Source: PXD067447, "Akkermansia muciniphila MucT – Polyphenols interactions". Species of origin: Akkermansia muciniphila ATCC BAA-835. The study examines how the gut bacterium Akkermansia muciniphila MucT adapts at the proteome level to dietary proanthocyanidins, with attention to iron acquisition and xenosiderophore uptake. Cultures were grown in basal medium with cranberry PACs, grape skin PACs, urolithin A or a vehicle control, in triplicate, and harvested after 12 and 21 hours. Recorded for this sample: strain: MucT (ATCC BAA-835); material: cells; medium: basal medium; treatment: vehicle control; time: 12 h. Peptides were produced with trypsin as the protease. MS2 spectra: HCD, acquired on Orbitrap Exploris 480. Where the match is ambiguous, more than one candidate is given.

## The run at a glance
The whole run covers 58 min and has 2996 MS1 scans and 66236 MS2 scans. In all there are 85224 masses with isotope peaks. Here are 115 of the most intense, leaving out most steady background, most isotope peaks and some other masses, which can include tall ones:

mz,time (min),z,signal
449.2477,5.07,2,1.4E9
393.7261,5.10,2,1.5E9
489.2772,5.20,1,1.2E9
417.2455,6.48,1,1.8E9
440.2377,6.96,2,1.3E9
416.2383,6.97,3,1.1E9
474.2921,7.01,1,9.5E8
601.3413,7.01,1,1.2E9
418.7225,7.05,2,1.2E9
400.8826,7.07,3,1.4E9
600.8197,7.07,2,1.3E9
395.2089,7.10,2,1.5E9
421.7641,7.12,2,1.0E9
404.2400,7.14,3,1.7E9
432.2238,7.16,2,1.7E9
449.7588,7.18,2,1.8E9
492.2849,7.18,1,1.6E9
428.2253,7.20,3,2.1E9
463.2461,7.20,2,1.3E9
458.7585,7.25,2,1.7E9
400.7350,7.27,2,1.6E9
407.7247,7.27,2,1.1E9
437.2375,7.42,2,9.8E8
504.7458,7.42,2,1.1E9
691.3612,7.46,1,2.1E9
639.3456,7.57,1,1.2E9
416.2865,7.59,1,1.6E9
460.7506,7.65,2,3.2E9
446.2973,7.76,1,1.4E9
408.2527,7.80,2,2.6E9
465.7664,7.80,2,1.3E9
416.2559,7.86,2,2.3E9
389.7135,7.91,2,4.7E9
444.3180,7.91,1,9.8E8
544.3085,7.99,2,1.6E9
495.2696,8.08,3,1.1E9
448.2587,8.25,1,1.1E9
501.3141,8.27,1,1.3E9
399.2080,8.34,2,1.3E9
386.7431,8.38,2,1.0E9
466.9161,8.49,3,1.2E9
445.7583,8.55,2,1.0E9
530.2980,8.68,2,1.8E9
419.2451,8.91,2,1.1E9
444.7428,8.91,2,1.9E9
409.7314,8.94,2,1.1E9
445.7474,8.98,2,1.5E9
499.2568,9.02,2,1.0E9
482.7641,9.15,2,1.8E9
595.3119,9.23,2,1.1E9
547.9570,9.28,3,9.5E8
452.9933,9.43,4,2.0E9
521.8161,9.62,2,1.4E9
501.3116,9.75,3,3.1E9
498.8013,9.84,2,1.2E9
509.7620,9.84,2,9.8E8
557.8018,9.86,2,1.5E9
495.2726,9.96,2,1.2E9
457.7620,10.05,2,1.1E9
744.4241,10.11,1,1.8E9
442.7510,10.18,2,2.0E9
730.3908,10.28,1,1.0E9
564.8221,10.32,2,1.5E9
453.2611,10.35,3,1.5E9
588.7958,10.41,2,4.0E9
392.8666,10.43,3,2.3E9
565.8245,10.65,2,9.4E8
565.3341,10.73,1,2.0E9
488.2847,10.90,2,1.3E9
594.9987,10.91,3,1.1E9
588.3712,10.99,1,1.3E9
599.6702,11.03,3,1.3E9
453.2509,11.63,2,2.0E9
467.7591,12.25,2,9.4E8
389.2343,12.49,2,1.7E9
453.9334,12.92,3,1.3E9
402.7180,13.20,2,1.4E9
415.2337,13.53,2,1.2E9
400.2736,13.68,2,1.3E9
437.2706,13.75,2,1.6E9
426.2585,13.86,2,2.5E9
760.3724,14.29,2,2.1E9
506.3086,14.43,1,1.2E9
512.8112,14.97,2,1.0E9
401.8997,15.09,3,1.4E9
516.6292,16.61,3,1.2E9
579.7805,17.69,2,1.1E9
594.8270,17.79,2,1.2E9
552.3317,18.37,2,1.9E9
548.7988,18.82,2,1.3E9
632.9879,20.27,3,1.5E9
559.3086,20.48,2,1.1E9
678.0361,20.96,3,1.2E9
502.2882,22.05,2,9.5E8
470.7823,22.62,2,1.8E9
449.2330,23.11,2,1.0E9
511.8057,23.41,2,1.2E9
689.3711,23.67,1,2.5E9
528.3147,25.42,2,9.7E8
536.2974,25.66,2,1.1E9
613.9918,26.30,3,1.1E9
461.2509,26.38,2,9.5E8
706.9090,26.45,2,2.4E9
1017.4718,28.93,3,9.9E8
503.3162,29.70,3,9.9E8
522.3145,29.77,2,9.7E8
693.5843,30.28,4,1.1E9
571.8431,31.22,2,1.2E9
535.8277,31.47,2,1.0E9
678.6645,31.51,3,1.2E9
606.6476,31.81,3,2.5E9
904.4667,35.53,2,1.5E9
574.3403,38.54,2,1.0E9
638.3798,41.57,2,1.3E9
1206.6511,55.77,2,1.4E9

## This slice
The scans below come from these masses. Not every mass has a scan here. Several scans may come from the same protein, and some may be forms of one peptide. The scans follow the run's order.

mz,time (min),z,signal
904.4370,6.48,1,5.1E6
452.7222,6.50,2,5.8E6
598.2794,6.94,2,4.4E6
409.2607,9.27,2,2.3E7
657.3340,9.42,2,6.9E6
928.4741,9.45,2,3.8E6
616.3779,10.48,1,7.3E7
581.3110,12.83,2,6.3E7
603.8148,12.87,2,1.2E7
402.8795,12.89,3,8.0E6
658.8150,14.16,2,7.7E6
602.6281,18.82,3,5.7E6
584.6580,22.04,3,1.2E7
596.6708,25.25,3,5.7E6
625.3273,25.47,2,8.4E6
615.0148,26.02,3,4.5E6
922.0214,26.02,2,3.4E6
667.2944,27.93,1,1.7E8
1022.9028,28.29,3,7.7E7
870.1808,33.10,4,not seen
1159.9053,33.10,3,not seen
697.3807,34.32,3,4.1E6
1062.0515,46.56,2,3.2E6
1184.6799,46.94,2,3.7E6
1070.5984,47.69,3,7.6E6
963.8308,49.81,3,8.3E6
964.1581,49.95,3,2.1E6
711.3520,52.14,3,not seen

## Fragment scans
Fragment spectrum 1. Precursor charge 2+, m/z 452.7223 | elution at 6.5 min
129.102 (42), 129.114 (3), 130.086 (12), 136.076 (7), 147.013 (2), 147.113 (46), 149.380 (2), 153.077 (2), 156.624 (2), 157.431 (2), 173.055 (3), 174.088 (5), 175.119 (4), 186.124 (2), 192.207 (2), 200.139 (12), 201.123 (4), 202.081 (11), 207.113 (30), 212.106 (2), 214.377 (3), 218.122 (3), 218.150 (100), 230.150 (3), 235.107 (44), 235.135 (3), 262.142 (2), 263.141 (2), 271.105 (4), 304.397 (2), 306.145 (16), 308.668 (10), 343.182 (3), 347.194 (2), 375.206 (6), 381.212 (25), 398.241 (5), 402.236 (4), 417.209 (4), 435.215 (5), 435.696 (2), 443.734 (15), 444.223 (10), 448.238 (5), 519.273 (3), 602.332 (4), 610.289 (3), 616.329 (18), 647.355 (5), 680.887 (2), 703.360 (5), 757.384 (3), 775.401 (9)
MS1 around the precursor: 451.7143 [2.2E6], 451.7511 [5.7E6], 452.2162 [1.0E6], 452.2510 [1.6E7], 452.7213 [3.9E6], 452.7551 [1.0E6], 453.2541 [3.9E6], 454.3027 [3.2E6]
Peptide matches:
* NSSPATKAE (0.90)
Assignments:
mz,ion
347.194,y3
448.238,y4
519.273,y5
616.329,y6
308.668,y6^2+
703.360,y7
202.081,b2
757.384,b8
343.182,y7-18^2+
271.105,b3-18
174.088,a2

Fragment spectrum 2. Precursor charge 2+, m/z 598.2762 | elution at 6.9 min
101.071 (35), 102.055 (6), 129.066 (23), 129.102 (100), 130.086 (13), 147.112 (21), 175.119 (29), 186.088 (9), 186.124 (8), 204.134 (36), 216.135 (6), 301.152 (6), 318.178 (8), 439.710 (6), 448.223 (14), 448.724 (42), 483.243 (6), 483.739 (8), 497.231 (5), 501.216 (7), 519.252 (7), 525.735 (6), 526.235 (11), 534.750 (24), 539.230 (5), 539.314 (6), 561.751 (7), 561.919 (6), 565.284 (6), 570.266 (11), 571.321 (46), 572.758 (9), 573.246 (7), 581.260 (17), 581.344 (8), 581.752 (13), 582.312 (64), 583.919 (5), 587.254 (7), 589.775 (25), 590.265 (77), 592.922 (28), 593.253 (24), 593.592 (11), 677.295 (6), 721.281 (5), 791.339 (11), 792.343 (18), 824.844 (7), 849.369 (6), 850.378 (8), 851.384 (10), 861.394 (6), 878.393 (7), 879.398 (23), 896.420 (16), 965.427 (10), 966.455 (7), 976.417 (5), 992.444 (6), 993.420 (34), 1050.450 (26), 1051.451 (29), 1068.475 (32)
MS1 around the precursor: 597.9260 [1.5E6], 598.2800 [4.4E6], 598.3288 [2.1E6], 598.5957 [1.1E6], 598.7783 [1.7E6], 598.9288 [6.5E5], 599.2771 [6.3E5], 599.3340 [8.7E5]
Peptide matches:
* GAGDGRYNSNGK (0.99)
Assignments:
mz,ion
147.112,y1
204.134,y2
318.178,y3
519.252,y5
448.223,y8^2+
129.066,b2
186.088,b3
677.295,b7
791.339,b8
129.102,y1-18
130.086,y1-17
186.124,y2-18
301.152,y3-17
439.710,y8-17^2+
992.444,y9-18
1050.450,y10-17
525.735,y10-17^2+
101.071,a2
1051.451,y10-17 iso1

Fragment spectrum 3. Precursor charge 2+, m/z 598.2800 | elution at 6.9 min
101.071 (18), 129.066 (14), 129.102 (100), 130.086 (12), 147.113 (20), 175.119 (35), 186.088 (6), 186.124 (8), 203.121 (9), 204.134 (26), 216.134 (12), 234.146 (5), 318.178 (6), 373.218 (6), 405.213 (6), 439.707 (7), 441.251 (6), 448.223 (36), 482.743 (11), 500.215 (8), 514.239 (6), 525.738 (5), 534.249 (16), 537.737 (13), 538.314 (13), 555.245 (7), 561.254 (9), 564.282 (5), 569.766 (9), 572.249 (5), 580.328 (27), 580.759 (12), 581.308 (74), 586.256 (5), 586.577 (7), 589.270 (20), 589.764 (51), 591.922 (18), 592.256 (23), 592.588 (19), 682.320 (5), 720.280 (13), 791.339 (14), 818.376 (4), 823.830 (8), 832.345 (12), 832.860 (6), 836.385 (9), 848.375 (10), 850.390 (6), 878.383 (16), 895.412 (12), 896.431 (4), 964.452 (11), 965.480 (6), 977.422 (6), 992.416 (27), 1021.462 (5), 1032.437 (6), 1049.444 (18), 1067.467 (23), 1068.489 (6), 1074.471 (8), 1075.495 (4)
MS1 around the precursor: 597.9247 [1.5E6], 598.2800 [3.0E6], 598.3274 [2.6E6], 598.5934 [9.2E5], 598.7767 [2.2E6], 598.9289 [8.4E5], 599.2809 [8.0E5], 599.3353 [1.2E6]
The same precursor as scan 2 and at about the same time. Shared peaks include scan 2's b2, b3, b8, y1, y2, y3 and y8^2+.
Peptide matches:
* GAGDGRYNSNGK (0.99)
Assignments:
mz,ion
147.113,y1
204.134,y2
318.178,y3
405.213,y4
682.320,y6
448.223,y8^2+
534.249,y10^2+
569.766,y11^2+
129.066,b2
186.088,b3
514.239,b6
791.339,b8
878.383,b9
992.416,b10
1049.444,b11
129.102,y1-18
130.086,y1-17
186.124,y2-18
439.707,y8-17^2+
525.738,y10-17^2+
561.254,y11-17^2+
101.071,a2
589.270,prec-18^2+
589.764,prec-17^2+

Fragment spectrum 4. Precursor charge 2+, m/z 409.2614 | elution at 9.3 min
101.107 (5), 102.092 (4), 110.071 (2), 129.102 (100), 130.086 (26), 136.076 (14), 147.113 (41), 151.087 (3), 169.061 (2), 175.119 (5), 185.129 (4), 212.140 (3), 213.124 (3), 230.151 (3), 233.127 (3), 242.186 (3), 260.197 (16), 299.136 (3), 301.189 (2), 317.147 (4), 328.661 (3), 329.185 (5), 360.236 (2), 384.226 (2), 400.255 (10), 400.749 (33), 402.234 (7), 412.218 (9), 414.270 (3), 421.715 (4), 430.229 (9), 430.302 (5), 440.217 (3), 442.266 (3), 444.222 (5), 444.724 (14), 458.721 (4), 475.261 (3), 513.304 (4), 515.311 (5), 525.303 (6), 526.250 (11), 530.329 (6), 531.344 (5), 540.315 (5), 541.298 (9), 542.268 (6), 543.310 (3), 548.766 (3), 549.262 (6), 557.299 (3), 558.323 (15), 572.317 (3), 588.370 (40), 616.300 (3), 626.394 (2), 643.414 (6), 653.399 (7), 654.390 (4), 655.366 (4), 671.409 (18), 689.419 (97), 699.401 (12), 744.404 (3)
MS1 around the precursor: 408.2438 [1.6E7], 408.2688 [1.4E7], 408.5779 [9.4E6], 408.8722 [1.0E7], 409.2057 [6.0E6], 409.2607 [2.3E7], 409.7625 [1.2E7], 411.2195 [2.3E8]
Peptide matches:
* KTGTGLLK (0.99)
Assignments:
mz,ion
147.113,y1
260.197,y2
430.302,y4
531.344,y5
588.370,y6
689.419,y7
230.151,b2
558.323,b6
671.409,b7
129.102,y1-18
130.086,y1-17
242.186,y2-18
212.140,b2-18
213.124,b2-17
540.315,b6-18
541.298,b6-17
653.399,b7-18
101.107,a1
530.329,a6
643.414,a7
400.255,prec-18^2+
400.749,prec-17^2+
317.147,int TGTG

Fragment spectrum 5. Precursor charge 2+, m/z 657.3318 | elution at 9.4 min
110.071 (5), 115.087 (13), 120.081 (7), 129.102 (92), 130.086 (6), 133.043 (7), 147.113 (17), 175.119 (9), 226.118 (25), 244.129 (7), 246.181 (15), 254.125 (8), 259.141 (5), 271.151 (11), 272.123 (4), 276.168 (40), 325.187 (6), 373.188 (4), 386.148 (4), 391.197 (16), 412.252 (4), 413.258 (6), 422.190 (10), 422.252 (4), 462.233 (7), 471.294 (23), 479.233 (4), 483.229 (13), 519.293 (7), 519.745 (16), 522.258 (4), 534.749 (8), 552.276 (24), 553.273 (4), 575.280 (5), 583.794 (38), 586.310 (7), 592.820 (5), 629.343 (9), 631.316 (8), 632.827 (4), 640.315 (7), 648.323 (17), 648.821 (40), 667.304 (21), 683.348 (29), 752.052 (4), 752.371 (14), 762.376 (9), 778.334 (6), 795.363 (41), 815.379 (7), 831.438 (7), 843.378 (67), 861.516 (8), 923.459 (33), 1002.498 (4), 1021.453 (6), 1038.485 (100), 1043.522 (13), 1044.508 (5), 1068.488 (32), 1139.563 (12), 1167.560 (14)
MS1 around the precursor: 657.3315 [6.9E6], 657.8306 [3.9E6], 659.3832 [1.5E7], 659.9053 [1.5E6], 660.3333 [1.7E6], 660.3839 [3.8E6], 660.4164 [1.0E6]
Peptide matches:
* FKDKQDFETR (0.99)
Assignments:
mz,ion
175.119,y1
552.276,y4
667.304,y5
795.363,y6
923.459,y7
462.233,y7^2+
583.794,y9^2+
276.168,b2
391.197,b3
519.293,b4
762.376,b6
1038.485,b8
519.745,b8^2+
778.334,y6-17
575.280,y9-17^2+
259.141,b2-17
373.188,b3-18
629.343,b5-18
1021.453,b8-17
648.323,prec-18^2+
648.821,prec-17^2+
244.129,int KD
120.081,imm. F

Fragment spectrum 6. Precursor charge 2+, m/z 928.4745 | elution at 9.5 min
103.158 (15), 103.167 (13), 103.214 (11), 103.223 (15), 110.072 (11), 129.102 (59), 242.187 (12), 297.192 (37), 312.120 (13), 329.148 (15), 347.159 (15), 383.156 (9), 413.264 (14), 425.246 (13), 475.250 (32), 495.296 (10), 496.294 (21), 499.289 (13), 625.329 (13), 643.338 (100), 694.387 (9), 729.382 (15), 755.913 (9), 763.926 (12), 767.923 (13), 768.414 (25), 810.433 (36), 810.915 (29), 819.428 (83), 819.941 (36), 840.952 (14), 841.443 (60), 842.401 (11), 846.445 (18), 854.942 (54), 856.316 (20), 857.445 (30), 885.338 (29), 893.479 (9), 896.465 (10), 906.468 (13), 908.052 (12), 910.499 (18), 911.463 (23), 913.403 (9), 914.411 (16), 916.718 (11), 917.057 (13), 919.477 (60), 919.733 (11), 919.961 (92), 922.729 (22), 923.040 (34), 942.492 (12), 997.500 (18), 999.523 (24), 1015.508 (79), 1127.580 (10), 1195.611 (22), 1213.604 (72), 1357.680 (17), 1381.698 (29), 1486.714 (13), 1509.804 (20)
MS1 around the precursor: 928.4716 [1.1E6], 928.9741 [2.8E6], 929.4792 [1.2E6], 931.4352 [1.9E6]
Peptide matches:
* KLQETEQGTPTPAKQAE (0.99)
Assignments:
mz,ion
347.159,y3
475.250,y4
643.338,y6
841.443,y8
942.492,y9
999.523,y10
1127.580,y11
1357.680,y13
1486.714,y14
242.187,b2
499.289,b4
729.382,b6
857.445,b7
1015.508,b9
1213.604,b11
1381.698,b13
1509.804,b14
819.428,b15^2+
854.942,b16^2+
329.148,y3-18
625.329,y6-18
997.500,b9-18
1195.611,b11-18
810.433,b15-18^2+
810.915,b15-17^2+
846.445,b16-17^2+
919.477,prec-18^2+
919.961,prec-17^2+
297.192,int PAK
495.296,int PTPAK

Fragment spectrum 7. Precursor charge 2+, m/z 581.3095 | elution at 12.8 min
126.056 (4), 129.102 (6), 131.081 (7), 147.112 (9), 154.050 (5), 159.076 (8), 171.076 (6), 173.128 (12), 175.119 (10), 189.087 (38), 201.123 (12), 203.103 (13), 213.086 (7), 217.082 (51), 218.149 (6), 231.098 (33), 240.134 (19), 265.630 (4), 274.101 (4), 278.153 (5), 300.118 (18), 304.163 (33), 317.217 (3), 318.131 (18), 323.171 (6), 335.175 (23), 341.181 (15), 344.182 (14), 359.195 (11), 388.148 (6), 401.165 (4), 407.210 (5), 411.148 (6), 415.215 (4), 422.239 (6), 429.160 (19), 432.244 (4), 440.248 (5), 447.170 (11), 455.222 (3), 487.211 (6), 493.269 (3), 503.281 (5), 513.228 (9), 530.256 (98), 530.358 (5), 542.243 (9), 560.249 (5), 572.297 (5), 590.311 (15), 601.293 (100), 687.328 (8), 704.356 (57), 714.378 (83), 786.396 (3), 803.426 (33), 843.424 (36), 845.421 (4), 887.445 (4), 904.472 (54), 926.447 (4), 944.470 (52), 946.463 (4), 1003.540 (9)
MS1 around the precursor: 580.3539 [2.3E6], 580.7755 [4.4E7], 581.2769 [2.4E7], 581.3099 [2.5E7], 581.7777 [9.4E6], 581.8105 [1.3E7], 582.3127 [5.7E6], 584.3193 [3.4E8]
Peptide matches:
* GTVTVNSADVAK (0.99)
Assignments:
mz,ion
147.112,y1
218.149,y2
317.217,y3
432.244,y4
503.281,y5
590.311,y6
704.356,y7
803.426,y8
904.472,y9
1003.540,y10
159.076,b2
359.195,b4
572.297,b6
944.470,b10
129.102,y1-18
201.123,y2-17
415.215,y4-17
687.328,y7-17
786.396,y8-17
887.445,y9-17
493.269,y10-18^2+
240.134,b3-18
341.181,b4-18
440.248,b5-18
926.447,b10-18
131.081,a2
274.101,int SAD
388.148,int NSAD
Further peaks fit a co-eluting peptide: SETELAPEER, charge 2, m/z 580.78; its peaks: y1 175.119, b2 217.082, y2 304.163, b3 318.131, b4 447.170, y4 530.256, y5 601.293, y6 714.378, y7 843.424

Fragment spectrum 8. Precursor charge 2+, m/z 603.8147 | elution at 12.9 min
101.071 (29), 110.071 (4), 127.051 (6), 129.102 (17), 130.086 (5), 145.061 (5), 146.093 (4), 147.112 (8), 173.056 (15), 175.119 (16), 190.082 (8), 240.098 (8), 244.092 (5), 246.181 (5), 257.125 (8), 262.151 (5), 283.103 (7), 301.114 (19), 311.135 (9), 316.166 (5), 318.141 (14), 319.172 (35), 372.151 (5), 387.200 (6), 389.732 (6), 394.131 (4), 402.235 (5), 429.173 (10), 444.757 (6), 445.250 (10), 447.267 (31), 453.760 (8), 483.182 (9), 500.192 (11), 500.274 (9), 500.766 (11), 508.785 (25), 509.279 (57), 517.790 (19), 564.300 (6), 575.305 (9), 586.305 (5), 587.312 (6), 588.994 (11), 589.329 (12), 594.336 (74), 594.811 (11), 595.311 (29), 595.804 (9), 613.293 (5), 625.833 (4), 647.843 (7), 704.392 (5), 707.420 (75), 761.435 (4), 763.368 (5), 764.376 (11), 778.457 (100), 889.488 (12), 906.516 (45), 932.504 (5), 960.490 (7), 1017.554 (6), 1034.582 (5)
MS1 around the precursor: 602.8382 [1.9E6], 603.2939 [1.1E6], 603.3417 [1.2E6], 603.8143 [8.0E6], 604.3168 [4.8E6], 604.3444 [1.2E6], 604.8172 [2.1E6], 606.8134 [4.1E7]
Peptide matches:
* GDQQALFKGSR (0.99)
Assignments:
mz,ion
175.119,y1
262.151,y2
319.172,y3
447.267,y4
594.336,y5
707.420,y6
778.457,y7
389.732,y7^2+
906.516,y8
453.760,y8^2+
1034.582,y9
517.790,y9^2+
575.305,y10^2+
173.056,b2
301.114,b3
429.173,b4
613.293,b6
761.435,y7-17
889.488,y8-17
444.757,y8-18^2+
445.250,y8-17^2+
1017.554,y9-17
508.785,y9-18^2+
509.279,y9-17^2+
283.103,b3-18
483.182,b5-17
145.061,a2
594.811,prec-18^2+
244.092,int DQ
257.125,int QQ
372.151,int DQQ
101.071,imm. Q

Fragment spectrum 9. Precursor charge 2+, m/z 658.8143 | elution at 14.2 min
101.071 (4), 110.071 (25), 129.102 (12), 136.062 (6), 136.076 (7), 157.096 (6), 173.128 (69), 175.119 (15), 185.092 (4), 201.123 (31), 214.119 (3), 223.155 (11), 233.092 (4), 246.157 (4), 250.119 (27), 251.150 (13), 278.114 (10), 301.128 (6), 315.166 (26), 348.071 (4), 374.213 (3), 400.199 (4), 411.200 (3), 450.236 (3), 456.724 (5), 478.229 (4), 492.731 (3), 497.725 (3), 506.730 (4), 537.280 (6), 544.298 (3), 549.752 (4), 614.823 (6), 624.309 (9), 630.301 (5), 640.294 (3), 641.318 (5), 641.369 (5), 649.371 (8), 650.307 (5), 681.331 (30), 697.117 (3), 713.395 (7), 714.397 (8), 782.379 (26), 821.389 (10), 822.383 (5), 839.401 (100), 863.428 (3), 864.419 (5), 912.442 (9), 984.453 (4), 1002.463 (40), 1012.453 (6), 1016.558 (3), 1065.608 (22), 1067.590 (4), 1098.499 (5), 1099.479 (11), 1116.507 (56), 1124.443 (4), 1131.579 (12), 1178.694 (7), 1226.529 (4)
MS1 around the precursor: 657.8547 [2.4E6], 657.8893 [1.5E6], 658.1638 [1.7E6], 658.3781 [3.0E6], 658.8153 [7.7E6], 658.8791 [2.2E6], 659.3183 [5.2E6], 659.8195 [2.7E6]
Peptide matches:
* TVNYGTGSYQAR (0.99)
Assignments:
mz,ion
175.119,y1
246.157,y2
374.213,y3
537.280,y4
624.309,y5
681.331,y6
782.379,y7
839.401,y8
1002.463,y9
1116.507,y10
201.123,b2
315.166,b3
478.229,b4
821.389,y8-18
411.200,y8-18^2+
984.453,y9-18
492.731,y9-18^2+
1098.499,y10-18
1099.479,y10-17
549.752,y10-18^2+
173.128,a2
450.236,a4
650.307,prec-17^2+
214.119,int VN
250.119,int NY-28
278.114,int NY
101.071,imm. Q
136.076,imm. Y

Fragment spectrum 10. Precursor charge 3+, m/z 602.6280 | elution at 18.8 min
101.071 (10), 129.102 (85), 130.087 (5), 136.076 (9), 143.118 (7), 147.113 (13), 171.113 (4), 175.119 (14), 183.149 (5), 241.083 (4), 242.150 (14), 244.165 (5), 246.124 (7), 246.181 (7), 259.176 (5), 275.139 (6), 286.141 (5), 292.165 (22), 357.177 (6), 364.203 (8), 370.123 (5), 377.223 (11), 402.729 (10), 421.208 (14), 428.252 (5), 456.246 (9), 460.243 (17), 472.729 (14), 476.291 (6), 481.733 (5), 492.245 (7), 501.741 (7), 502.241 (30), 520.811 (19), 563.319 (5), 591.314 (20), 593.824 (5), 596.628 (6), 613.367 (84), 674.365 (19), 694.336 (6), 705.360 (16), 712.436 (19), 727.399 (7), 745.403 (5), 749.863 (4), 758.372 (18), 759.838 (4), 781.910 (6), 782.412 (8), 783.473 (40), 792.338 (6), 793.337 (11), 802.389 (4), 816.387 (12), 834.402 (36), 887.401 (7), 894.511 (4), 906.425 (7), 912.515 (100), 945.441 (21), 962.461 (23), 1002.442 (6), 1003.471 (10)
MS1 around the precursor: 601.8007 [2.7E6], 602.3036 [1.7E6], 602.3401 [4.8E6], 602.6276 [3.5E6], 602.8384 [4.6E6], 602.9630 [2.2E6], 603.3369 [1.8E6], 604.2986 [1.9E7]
Peptide matches:
* SWQERAEDRTQMLR (0.90)
Assignments:
mz,ion
175.119,y1
402.729,y6^2+
460.243,y7^2+
887.401,b7
1002.442,b8
759.838,b12^2+
816.387,b13^2+
694.336,y11-17^2+
246.124,a2
596.628,prec-18^3+
101.071,imm. Q
Further peaks fit a co-eluting peptide: AGLQENDVMVK, charge 2, m/z 602.30; its peaks: y1 147.113, b3 242.150, y2 246.181, y3 377.223, y4 476.291, y5 591.314, y6 705.360, y7 834.402, y8 962.461

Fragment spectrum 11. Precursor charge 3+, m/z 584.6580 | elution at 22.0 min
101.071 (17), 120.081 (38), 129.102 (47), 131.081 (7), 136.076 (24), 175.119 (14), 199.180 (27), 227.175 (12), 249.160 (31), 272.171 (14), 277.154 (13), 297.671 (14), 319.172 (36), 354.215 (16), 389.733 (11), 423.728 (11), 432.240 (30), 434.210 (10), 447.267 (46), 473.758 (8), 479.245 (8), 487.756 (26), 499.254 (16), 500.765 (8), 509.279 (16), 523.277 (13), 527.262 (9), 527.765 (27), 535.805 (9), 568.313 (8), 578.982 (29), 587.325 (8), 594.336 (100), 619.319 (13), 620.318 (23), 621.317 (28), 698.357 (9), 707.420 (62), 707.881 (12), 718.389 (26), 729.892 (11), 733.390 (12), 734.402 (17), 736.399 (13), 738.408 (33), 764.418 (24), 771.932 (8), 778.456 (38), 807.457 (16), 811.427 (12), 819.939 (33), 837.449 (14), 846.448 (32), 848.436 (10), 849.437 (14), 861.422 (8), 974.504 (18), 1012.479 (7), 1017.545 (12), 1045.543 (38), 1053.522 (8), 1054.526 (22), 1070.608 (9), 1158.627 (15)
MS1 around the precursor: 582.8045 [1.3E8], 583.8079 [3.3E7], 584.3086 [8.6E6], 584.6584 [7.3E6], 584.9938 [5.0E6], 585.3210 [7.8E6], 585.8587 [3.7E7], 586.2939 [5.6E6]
Relative to scan 8, the neutral mass is about 545.34 Da heavier. Recurring here: that scan's y1, y3, y4, y5, y6, y7 and y7^2+. Shifted by that mass: scan 8's b2 to 718.389 (b6 here), b3 to 846.448 (b7 here), b4 to 974.504 (b8 here), b6 to 1158.627 (b10 here).
Peptide matches:
* LYLRGDQQALFKGSR (0.99)
Assignments:
mz,ion
175.119,y1
319.172,y3
447.267,y4
594.336,y5
297.671,y5^2+
707.420,y6
354.215,y6^2+
778.456,y7
389.733,y7^2+
738.408,y13^2+
819.939,y14^2+
277.154,b2
718.389,b6
846.448,b7
423.728,b7^2+
974.504,b8
487.756,b8^2+
1045.543,b9
523.277,b9^2+
1158.627,b10
1017.545,y9-17
509.279,y9-17^2+
729.892,y13-17^2+
811.427,y14-17^2+
479.245,b8-17^2+
249.160,a2
578.982,prec-17^3+
101.071,imm. Q
120.081,imm. F
136.076,imm. Y

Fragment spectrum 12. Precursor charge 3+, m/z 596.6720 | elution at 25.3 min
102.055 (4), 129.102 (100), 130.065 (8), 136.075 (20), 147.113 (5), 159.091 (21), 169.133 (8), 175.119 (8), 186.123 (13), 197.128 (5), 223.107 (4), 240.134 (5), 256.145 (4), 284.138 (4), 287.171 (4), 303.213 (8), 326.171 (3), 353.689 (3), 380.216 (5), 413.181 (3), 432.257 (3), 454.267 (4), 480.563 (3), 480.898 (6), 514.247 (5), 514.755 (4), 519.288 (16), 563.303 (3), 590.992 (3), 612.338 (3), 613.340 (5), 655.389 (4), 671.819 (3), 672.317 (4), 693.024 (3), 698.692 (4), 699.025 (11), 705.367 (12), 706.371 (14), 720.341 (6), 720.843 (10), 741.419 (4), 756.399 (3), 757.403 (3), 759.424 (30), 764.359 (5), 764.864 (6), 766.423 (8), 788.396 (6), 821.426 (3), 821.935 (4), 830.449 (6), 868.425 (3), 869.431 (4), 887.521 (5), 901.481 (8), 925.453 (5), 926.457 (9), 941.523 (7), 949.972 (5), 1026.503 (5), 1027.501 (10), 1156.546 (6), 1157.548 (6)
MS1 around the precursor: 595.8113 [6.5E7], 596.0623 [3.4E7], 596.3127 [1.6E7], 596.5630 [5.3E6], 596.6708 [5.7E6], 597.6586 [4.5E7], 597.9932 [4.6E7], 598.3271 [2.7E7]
Peptide matches:
* KQAIESMLKPVSESLK (0.90)
Assignments:
mz,ion
147.113,y1
563.303,y5
759.424,y7
380.216,y7^2+
887.521,y8
766.423,y14^2+
830.449,y15^2+
788.396,b7
901.481,b8
129.102,y1-18
741.419,y7-18
821.935,y15-17^2+
240.134,b2-17
756.399,b14-17^2+
590.992,prec-17^3+
102.055,imm. E
Further peaks fit a co-eluting peptide: TGKPVEKLSPWETGYWSEKR, charge 4, m/z 595.31; its peaks: y1 175.119, b3 287.171, y2 303.213, y3 432.257, y4 519.288, b6 612.338, y5 705.367, y6 868.425, y7 925.453, y8 1026.503

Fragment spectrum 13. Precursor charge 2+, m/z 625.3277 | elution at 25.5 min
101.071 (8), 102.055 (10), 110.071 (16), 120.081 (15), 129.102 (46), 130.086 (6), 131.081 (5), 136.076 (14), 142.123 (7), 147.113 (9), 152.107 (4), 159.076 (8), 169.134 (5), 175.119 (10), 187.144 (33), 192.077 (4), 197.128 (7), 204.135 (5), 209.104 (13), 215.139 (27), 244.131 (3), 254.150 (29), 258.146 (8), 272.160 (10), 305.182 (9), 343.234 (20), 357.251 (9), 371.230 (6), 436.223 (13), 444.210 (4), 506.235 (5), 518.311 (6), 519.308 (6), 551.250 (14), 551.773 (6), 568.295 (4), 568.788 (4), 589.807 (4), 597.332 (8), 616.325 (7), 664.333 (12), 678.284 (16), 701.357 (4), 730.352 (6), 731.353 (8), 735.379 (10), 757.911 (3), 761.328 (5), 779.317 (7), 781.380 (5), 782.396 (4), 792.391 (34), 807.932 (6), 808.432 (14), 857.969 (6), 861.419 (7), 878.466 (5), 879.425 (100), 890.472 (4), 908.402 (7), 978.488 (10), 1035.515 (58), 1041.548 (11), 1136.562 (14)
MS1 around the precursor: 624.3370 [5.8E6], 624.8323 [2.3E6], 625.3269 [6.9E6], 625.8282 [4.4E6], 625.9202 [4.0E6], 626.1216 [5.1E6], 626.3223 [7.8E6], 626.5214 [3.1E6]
Peptide matches:
* LTGVSGALDMTGK (0.99)
Assignments:
mz,ion
147.113,y1
204.135,y2
305.182,y3
436.223,y4
551.250,y5
664.333,y6
792.391,y8
879.425,y9
978.488,y10
1035.515,y11
1136.562,y12
568.788,y12^2+
215.139,b2
272.160,b3
371.230,b4
129.102,y1-18
130.086,y1-17
861.419,y9-18
197.128,b2-18
254.150,b3-18
187.144,a2
343.234,a4
616.325,prec-18^2+
131.081,int TG-28
159.076,int TG
244.131,int GVS
258.146,int TGV

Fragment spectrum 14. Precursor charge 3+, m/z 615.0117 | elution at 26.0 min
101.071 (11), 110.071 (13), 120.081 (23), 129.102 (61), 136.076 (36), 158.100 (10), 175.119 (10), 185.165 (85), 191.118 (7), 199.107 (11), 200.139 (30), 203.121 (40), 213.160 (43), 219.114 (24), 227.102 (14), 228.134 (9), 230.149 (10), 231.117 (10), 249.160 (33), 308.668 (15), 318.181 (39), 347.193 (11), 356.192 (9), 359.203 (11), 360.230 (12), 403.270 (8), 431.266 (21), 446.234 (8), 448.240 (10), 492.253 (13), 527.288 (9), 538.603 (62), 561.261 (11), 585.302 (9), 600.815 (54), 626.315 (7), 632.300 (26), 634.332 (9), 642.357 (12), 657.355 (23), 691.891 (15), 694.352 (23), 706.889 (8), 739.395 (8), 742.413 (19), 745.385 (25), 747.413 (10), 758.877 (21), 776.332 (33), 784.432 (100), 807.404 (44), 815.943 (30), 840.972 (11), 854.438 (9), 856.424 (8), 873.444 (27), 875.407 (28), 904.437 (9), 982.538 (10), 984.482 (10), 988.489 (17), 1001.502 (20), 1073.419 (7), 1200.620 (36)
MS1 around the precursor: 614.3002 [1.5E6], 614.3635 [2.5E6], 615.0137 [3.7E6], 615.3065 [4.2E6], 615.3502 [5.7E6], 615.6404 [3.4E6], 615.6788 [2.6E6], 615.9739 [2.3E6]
Compared with scan 1, this peptide measures about 938.58 Da heavier. The peaks in common include that scan's y3, y4 and y6^2+.
Peptide matches:
* VIFAVLPAKNSSPATKAE (0.90)
Assignments:
mz,ion
347.193,y3
448.240,y4
308.668,y6^2+
904.437,y9
1200.620,y12
600.815,y12^2+
657.355,y13^2+
706.889,y14^2+
742.413,y15^2+
815.943,y16^2+
213.160,b2
360.230,b3
431.266,b4
185.165,a2
403.270,a4
318.181,int FAV
585.302,int PAKNSS
120.081,imm. F
Further peaks fit a co-eluting peptide: NLQQLADEAAR, charge 2, m/z 614.82; its peaks: y1 175.119, b2 228.134, b3 356.192, y4 446.234, y5 561.261, y6 632.300, y7 745.385, y8 873.444, y9 1001.502

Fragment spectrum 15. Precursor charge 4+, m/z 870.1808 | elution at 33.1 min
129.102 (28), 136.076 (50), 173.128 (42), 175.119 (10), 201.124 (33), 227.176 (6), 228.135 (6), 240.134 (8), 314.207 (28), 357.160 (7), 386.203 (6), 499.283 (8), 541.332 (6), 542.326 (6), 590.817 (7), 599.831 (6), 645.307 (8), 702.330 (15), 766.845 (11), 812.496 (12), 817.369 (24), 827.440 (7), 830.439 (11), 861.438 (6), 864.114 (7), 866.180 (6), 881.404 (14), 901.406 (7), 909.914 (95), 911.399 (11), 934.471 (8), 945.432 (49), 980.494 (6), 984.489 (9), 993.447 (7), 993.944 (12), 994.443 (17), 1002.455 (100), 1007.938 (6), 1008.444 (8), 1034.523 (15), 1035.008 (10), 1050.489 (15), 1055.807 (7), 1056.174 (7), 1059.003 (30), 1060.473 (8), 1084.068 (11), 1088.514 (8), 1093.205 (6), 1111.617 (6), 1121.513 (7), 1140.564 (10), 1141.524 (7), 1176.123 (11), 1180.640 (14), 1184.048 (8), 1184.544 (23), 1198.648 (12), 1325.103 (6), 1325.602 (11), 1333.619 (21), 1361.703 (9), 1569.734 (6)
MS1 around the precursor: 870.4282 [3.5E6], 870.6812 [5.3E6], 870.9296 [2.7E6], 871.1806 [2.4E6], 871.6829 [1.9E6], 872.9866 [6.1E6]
Peptide matches:
* SIIIDAKAPMASYLNAGQTENPEERSQWMAR (0.99)
Assignments:
mz,ion
175.119,y1
934.471,y7
645.307,y10^2+
702.330,y11^2+
766.845,y12^2+
817.369,y13^2+
881.404,y14^2+
909.914,y15^2+
945.432,y16^2+
1002.455,y17^2+
1059.003,y18^2+
1184.048,y20^2+
1333.619,y23^2+
1093.205,y29^3+
201.124,b2
314.207,b3
542.326,b5
812.496,b8
1111.617,b11
1198.648,b12
599.831,b12^2+
1361.703,b13
830.439,b16^2+
1034.523,b28^3+
901.406,y15-17^2+
993.447,y17-18^2+
993.944,y17-17^2+
1050.489,y18-17^2+
1325.103,y23-17^2+
1180.640,b12-18
590.817,b12-18^2+
173.128,a2
227.176,int II
228.135,int LN
386.203,int DAKA
136.076,imm. Y
994.443,y17-17^2+ iso1
1325.602,y23-17^2+ iso1

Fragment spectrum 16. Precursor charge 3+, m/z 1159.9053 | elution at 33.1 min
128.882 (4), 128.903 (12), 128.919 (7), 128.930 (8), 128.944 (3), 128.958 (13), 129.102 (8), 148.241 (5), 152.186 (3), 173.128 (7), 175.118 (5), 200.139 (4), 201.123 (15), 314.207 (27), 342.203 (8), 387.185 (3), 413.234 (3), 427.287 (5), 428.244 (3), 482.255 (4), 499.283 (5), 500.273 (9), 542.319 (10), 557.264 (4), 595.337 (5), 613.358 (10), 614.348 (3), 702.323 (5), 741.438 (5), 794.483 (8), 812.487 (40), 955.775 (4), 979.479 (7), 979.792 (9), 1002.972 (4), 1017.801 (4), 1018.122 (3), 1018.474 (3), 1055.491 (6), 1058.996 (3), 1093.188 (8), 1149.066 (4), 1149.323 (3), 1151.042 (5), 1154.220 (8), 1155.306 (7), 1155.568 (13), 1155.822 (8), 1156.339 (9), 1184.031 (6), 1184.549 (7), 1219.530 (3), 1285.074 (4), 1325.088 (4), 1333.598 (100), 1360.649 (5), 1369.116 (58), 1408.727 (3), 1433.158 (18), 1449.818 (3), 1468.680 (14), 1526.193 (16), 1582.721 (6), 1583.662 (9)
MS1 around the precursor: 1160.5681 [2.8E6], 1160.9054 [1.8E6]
The same neutral mass as scan 15, at another charge and at about the same time. Shared peaks include that scan's b5, b8, y1, y11^2+, y18^2+, y20^2+, y23^2+ and y29^3+.
Peptide matches:
* SIIIDAKAPMASYLNAGQTENPEERSQWMAR (0.90)
Assignments:
mz,ion
175.118,y1
702.323,y11^2+
1058.996,y18^2+
1184.031,y20^2+
1219.530,y21^2+
1285.074,y22^2+
1333.598,y23^2+
1369.116,y24^2+
1433.158,y25^2+
1468.680,y26^2+
1526.193,y27^2+
1582.721,y28^2+
1055.491,y28^3+
1093.188,y29^3+
201.123,b2
314.207,b3
427.287,b4
542.319,b5
613.358,b6
741.438,b7
812.487,b8
1325.088,y23-17^2+
595.337,b6-18
794.483,b8-18
173.128,a2
1154.220,prec-17^3+
200.139,int AK
342.203,int IID
413.234,int IIDA

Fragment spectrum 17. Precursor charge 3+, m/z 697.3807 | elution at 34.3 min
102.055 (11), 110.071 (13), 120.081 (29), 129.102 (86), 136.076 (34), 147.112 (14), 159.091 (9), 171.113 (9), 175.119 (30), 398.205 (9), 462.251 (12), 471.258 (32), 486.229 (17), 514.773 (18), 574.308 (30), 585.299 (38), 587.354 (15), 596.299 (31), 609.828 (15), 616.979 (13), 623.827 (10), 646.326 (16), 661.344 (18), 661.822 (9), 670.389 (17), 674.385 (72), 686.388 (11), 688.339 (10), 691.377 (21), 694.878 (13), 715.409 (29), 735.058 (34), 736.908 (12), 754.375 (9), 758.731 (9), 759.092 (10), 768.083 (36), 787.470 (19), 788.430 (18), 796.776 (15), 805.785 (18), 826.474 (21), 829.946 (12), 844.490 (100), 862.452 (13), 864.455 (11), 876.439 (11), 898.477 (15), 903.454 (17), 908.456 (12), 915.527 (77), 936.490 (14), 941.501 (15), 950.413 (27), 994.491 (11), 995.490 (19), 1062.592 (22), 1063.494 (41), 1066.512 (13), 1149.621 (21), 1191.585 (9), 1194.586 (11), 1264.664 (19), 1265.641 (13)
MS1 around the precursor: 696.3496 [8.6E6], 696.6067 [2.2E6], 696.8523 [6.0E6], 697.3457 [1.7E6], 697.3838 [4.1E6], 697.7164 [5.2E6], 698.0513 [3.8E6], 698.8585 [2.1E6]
Peptide matches:
* RAEEVLKDSFAGISAEVLR (0.99)
Assignments:
mz,ion
175.119,y1
587.354,y5
674.385,y6
787.470,y7
844.490,y8
915.527,y9
1062.592,y10
1149.621,y11
1264.664,y12
486.229,b4
585.299,b5
826.474,b7
941.501,b8
471.258,b8^2+
514.773,b9^2+
623.827,b11^2+
462.251,b8-18^2+
691.377,prec-18^3+
171.113,int GI
102.055,imm. E
120.081,imm. F

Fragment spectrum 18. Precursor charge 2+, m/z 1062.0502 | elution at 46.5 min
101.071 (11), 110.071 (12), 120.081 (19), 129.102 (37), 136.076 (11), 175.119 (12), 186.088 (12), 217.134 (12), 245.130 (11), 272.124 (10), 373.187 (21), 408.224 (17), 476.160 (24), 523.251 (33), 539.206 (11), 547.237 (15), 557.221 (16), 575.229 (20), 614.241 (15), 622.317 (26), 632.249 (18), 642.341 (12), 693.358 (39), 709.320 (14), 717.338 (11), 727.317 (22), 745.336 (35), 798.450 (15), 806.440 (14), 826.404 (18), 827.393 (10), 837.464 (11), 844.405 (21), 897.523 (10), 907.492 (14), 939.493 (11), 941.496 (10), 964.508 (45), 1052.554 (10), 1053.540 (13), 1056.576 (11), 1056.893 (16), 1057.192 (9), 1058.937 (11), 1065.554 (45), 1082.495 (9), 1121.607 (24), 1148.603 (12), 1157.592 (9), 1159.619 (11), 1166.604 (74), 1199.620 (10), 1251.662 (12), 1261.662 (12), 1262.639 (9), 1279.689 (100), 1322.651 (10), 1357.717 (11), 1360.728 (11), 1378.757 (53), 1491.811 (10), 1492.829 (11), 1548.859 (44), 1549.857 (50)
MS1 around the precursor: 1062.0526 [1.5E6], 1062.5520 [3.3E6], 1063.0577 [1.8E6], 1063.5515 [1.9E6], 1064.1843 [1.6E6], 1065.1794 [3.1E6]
Peptide matches:
* DSTDGVGLVLTTGTLAVDNFK (0.99)
Assignments:
mz,ion
408.224,y3
523.251,y4
622.317,y5
693.358,y6
806.440,y7
907.492,y8
964.508,y9
1065.554,y10
1166.604,y11
1279.689,y12
1378.757,y13
1548.859,y15
476.160,b5
575.229,b6
632.249,b7
745.336,b8
844.405,b9
129.102,y1-18
1148.603,y11-18
557.221,b6-18
614.241,b7-18
727.317,b8-18
547.237,a6
717.338,a8
1053.540,prec-17^2+
272.124,int DGV
120.081,imm. F
1549.857,y15 iso1

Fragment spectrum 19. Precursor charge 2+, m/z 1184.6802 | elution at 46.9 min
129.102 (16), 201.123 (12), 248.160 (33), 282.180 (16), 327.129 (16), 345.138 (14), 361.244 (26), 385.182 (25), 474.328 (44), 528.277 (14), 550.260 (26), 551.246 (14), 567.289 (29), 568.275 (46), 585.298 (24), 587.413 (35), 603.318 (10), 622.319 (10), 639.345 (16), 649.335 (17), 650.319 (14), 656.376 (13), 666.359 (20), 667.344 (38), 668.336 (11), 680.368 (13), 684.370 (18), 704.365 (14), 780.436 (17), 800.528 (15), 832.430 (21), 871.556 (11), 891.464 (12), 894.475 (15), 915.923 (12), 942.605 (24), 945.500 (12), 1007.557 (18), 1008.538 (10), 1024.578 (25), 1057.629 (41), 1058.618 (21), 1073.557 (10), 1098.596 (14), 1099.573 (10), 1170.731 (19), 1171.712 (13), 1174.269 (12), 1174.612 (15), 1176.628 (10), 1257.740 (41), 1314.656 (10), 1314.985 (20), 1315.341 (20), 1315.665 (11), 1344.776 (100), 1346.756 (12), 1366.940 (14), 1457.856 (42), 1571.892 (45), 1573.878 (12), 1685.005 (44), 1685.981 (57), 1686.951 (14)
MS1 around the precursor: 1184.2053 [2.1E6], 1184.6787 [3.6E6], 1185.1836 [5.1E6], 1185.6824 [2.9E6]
Peptide matches:
* VTVNNGVLNLSSLDAANVILITK (0.99)
Assignments:
mz,ion
248.160,y2
361.244,y3
474.328,y4
587.413,y5
800.528,y7
871.556,y8
942.605,y9
1057.629,y10
1257.740,y12
1344.776,y13
1457.856,y14
1571.892,y15
1685.005,y16
201.123,b2
528.277,b5
585.298,b6
684.370,b7
1024.578,b10
129.102,y1-18
282.180,b3-18
567.289,b6-18
568.275,b6-17
666.359,b7-18
667.344,b7-17
780.436,b8-17
894.475,b9-17
1007.557,b10-17
656.376,a7
385.182,int VNNG

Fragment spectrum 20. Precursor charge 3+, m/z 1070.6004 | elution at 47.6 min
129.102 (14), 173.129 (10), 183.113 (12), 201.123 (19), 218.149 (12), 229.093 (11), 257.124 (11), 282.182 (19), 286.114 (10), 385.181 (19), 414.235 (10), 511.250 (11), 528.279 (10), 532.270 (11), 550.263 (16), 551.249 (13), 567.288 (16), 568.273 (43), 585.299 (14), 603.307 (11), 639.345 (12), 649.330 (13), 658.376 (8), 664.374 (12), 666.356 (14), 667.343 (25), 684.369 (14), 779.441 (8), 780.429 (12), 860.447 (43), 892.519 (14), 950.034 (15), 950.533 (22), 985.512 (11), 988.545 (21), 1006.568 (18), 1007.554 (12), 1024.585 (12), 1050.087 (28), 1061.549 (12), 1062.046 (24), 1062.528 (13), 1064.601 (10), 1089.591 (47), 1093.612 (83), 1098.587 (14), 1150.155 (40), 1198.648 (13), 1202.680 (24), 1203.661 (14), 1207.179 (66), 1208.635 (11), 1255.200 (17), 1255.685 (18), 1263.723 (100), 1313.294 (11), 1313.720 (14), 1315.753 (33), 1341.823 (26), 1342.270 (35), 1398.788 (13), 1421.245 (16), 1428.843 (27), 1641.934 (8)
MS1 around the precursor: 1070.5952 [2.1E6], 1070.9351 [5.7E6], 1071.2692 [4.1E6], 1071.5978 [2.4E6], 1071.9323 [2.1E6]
Against scan 19, this peptide measures about 841.43 Da heavier. Shared peaks include scan 19's b2, b5, b6, b7 and b10. Moved by the same mass: that scan's y2 to 1089.591 (y11 here), y3 to 1202.680 (y12 here), y4 to 1315.753 (y13 here), y5 to 1428.843 (y14 here), y7 to 1641.934 (y16 here).
Peptide matches:
* VTVNNGVLNLSSLDAANVILITKGSLANAEAK (0.99)
Assignments:
mz,ion
218.149,y2
532.270,y5
603.307,y6
860.447,y9
988.545,y10
1089.591,y11
1202.680,y12
1315.753,y13
658.376,y13^2+
1428.843,y14
1641.934,y16
892.519,y18^2+
950.034,y19^2+
1006.568,y20^2+
1050.087,y21^2+
1093.612,y22^2+
1150.155,y23^2+
1207.179,y24^2+
1263.723,y25^2+
1398.788,y28^2+
201.123,b2
414.235,b4
528.279,b5
585.299,b6
684.369,b7
1024.585,b10
1198.648,b12
129.102,y1-18
1255.200,y25-17^2+
183.113,b2-18
282.182,b3-18
511.250,b5-17
567.288,b6-18
568.273,b6-17
666.356,b7-18
667.343,b7-17
779.441,b8-18
780.429,b8-17
1007.554,b10-17
173.129,a2
1064.601,prec-18^3+
229.093,int NN
257.124,int AAN
286.114,int NNG
385.181,int VNNG
950.533,y19^2+ iso1

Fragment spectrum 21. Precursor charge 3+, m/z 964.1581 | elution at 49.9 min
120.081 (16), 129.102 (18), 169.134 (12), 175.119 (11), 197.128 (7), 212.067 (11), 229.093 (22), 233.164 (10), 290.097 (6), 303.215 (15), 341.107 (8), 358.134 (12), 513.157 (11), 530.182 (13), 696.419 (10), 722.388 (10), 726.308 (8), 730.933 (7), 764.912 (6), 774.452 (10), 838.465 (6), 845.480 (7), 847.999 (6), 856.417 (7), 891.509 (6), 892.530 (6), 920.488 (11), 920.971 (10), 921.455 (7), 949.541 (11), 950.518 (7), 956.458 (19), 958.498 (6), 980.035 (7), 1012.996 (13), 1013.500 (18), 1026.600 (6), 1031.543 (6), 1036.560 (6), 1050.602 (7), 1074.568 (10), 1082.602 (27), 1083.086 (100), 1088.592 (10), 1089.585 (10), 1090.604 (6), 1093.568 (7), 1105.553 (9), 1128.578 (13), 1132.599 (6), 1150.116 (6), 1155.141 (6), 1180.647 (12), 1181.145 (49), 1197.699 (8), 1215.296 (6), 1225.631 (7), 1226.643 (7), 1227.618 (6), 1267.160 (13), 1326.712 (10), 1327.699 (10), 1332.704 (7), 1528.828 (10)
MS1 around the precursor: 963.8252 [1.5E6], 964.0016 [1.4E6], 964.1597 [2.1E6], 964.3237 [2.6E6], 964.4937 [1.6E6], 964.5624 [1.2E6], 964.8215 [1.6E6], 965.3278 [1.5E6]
Peptide matches:
* NNEGDPVPLDSVIN(deam)VTHGWAPEFLIR (0.80)
* something unlisted (0.20)
Assignments:
mz,ion
175.119,y1
774.452,y6
845.480,y7
1088.592,y9
1225.631,y10
1326.712,y11
920.488,y16^2+
1083.086,y19^2+
1132.599,y20^2+
1181.145,y21^2+
1267.160,y23^2+
229.093,b2
358.134,b3
530.182,b5
726.308,b7
1074.568,y19-17^2+
212.067,b2-17
341.107,b3-17
513.157,b5-17
921.455,b18-18^2+
169.134,int PV-28
197.128,int PV
120.081,imm. F
1089.585,y9 iso1
1226.643,y10 iso1

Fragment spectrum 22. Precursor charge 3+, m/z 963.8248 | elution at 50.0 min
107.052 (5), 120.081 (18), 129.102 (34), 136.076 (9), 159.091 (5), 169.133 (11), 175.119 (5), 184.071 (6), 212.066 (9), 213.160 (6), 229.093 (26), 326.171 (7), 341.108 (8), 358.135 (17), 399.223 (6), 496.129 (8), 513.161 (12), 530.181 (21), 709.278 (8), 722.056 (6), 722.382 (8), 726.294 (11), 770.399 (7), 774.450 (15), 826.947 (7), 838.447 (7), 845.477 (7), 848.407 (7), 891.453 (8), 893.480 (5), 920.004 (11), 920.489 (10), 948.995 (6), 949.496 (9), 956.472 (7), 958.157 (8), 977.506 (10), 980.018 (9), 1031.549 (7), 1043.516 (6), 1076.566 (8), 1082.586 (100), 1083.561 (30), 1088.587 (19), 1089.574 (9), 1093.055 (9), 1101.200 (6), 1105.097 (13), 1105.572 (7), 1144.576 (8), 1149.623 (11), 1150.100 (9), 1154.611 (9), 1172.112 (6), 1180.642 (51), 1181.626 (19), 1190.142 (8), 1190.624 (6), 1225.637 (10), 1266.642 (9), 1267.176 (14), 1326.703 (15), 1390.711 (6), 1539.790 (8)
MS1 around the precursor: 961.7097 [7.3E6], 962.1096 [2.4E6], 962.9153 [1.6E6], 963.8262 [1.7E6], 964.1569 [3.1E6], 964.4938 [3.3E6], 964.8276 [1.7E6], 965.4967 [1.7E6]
Peptide matches:
* NNEGDPVPLDSVINVTHGWAPEFLIR (0.99)
Assignments:
mz,ion
175.119,y1
774.450,y6
845.477,y7
1031.549,y8
1088.587,y9
1225.637,y10
1326.703,y11
1539.790,y13
770.399,y13^2+
826.947,y14^2+
920.004,y16^2+
977.506,y17^2+
1082.586,y19^2+
1180.642,y21^2+
1266.642,y23^2+
229.093,b2
358.135,b3
530.181,b5
726.294,b7
1172.112,y21-17^2+
212.066,b2-17
341.108,b3-17
513.161,b5-17
709.278,b7-17
958.157,prec-17^3+
213.160,int VI
326.171,int PLD
120.081,imm. F
159.091,imm. W

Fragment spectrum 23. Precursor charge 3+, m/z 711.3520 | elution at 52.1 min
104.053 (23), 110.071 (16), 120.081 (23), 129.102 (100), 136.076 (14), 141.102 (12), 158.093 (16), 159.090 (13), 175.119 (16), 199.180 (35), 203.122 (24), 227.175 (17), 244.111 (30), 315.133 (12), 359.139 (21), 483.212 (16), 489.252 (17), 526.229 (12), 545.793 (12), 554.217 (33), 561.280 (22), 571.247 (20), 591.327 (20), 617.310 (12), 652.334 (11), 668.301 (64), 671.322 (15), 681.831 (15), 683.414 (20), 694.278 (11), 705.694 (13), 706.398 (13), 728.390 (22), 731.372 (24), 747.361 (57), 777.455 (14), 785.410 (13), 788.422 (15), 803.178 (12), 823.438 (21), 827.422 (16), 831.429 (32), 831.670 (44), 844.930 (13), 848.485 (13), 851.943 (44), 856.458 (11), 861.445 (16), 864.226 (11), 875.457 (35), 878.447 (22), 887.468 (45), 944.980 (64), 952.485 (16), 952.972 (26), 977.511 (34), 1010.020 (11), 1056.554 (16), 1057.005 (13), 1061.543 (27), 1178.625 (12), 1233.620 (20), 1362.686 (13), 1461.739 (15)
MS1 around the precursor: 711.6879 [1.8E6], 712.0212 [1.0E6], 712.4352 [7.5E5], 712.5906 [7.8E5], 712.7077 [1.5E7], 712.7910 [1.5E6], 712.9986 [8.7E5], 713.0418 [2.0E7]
Peptide matches: no confident match

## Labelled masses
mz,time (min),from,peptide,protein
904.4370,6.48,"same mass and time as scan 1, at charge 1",NSSPATKAE,Biopolymer transporter ExbD (B2UP15)
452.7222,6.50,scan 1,NSSPATKAE,Biopolymer transporter ExbD (B2UP15)
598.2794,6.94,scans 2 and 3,GAGDGRYNSNGK,Outer membrane autotransporter barrel domain protein (B2ULH1)
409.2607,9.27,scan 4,KTGTGLLK,Outer membrane autotransporter barrel domain protein (B2ULH1)
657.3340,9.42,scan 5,FKDKQDFETR,Biopolymer transporter ExbD (B2UP15)
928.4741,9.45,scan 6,KLQETEQGTPTPAKQAE,"Transporter, hydrophobe/amphiphile efflux-1 (HAE1) family (B2UMB4)"
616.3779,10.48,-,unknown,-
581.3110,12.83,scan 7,GTVTVNSADVAK,Outer membrane autotransporter barrel domain protein (B2ULH1)
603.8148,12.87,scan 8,GDQQALFKGSR,Biopolymer transporter ExbD (B2UP15)
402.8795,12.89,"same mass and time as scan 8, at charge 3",GDQQALFKGSR,Biopolymer transporter ExbD (B2UP15)
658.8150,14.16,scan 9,TVNYGTGSYQAR,Outer membrane autotransporter barrel domain protein (B2ULH1)
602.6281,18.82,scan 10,SWQERAEDRTQMLR,DNA recombination protein RmuC (B2ULX8)
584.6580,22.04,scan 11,LYLRGDQQALFKGSR,Biopolymer transporter ExbD (B2UP15)
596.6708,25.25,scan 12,KQAIESMLKPVSESLK,DNA recombination protein RmuC (B2ULX8)
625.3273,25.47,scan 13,LTGVSGALDMTGK,Outer membrane autotransporter barrel domain protein (B2ULH1)
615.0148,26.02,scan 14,VIFAVLPAKNSSPATKAE,Biopolymer transporter ExbD (B2UP15)
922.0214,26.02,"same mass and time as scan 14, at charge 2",VIFAVLPAKNSSPATKAE,Biopolymer transporter ExbD (B2UP15)
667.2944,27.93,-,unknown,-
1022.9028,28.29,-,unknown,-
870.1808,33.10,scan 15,SIIIDAKAPMASYLNAGQTENPEERSQWMAR,DNA recombination protein RmuC (B2ULX8)
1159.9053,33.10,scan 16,SIIIDAKAPMASYLNAGQTENPEERSQWMAR,DNA recombination protein RmuC (B2ULX8)
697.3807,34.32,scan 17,RAEEVLKDSFAGISAEVLR,DNA recombination protein RmuC (B2ULX8)
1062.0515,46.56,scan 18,DSTDGVGLVLTTGTLAVDNFK,Outer membrane autotransporter barrel domain protein (B2ULH1)
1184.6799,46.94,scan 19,VTVNNGVLNLSSLDAANVILITK,Outer membrane autotransporter barrel domain protein (B2ULH1)
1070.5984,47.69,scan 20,VTVNNGVLNLSSLDAANVILITKGSLANAEAK,Outer membrane autotransporter barrel domain protein (B2ULH1)
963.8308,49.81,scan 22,NNEGDPVPLDSVINVTHGWAPEFLIR,"Transporter, hydrophobe/amphiphile efflux-1 (HAE1) family (B2UMB4)"
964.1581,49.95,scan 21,NNEGDPVPLDSVIN(deam)VTHGWAPEFLIR (uncertain),"Transporter, hydrophobe/amphiphile efflux-1 (HAE1) family (B2UMB4), if the peptide is right"
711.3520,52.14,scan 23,unknown,-

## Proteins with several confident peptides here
- Scans 1, 5, 8, 11 and 14: 5 peptides of Biopolymer transporter ExbD (Amuc_0547, B2UP15). These scans cover residues 113-137 and 151-168 of its 168 residues.
- Scans 2, 3, 4, 7, 9, 13, 18, 19 and 20: 8 peptides of Outer membrane autotransporter barrel domain protein (Amuc_1537, B2ULH1). These scans cover residues 1235-1242, 1370-1381, 1976-1987, 2107-2138, 2179-2191, 2243-2263 and 2971-2982 of its 3152 residues.
- Scans 6 and 22: 2 peptides of Transporter, hydrophobe/amphiphile efflux-1 (HAE1) family (Amuc_0220, B2UMB4). These scans cover residues 789-814 and 1040-1056 of its 1056 residues. Scan 21 may belong here too.
- Scans 10, 12, 15, 16 and 17: 4 peptides of DNA recombination protein RmuC (Amuc_0178, B2ULX8). These scans cover residues 41-73, 102-117 and 217-247 of its 417 residues.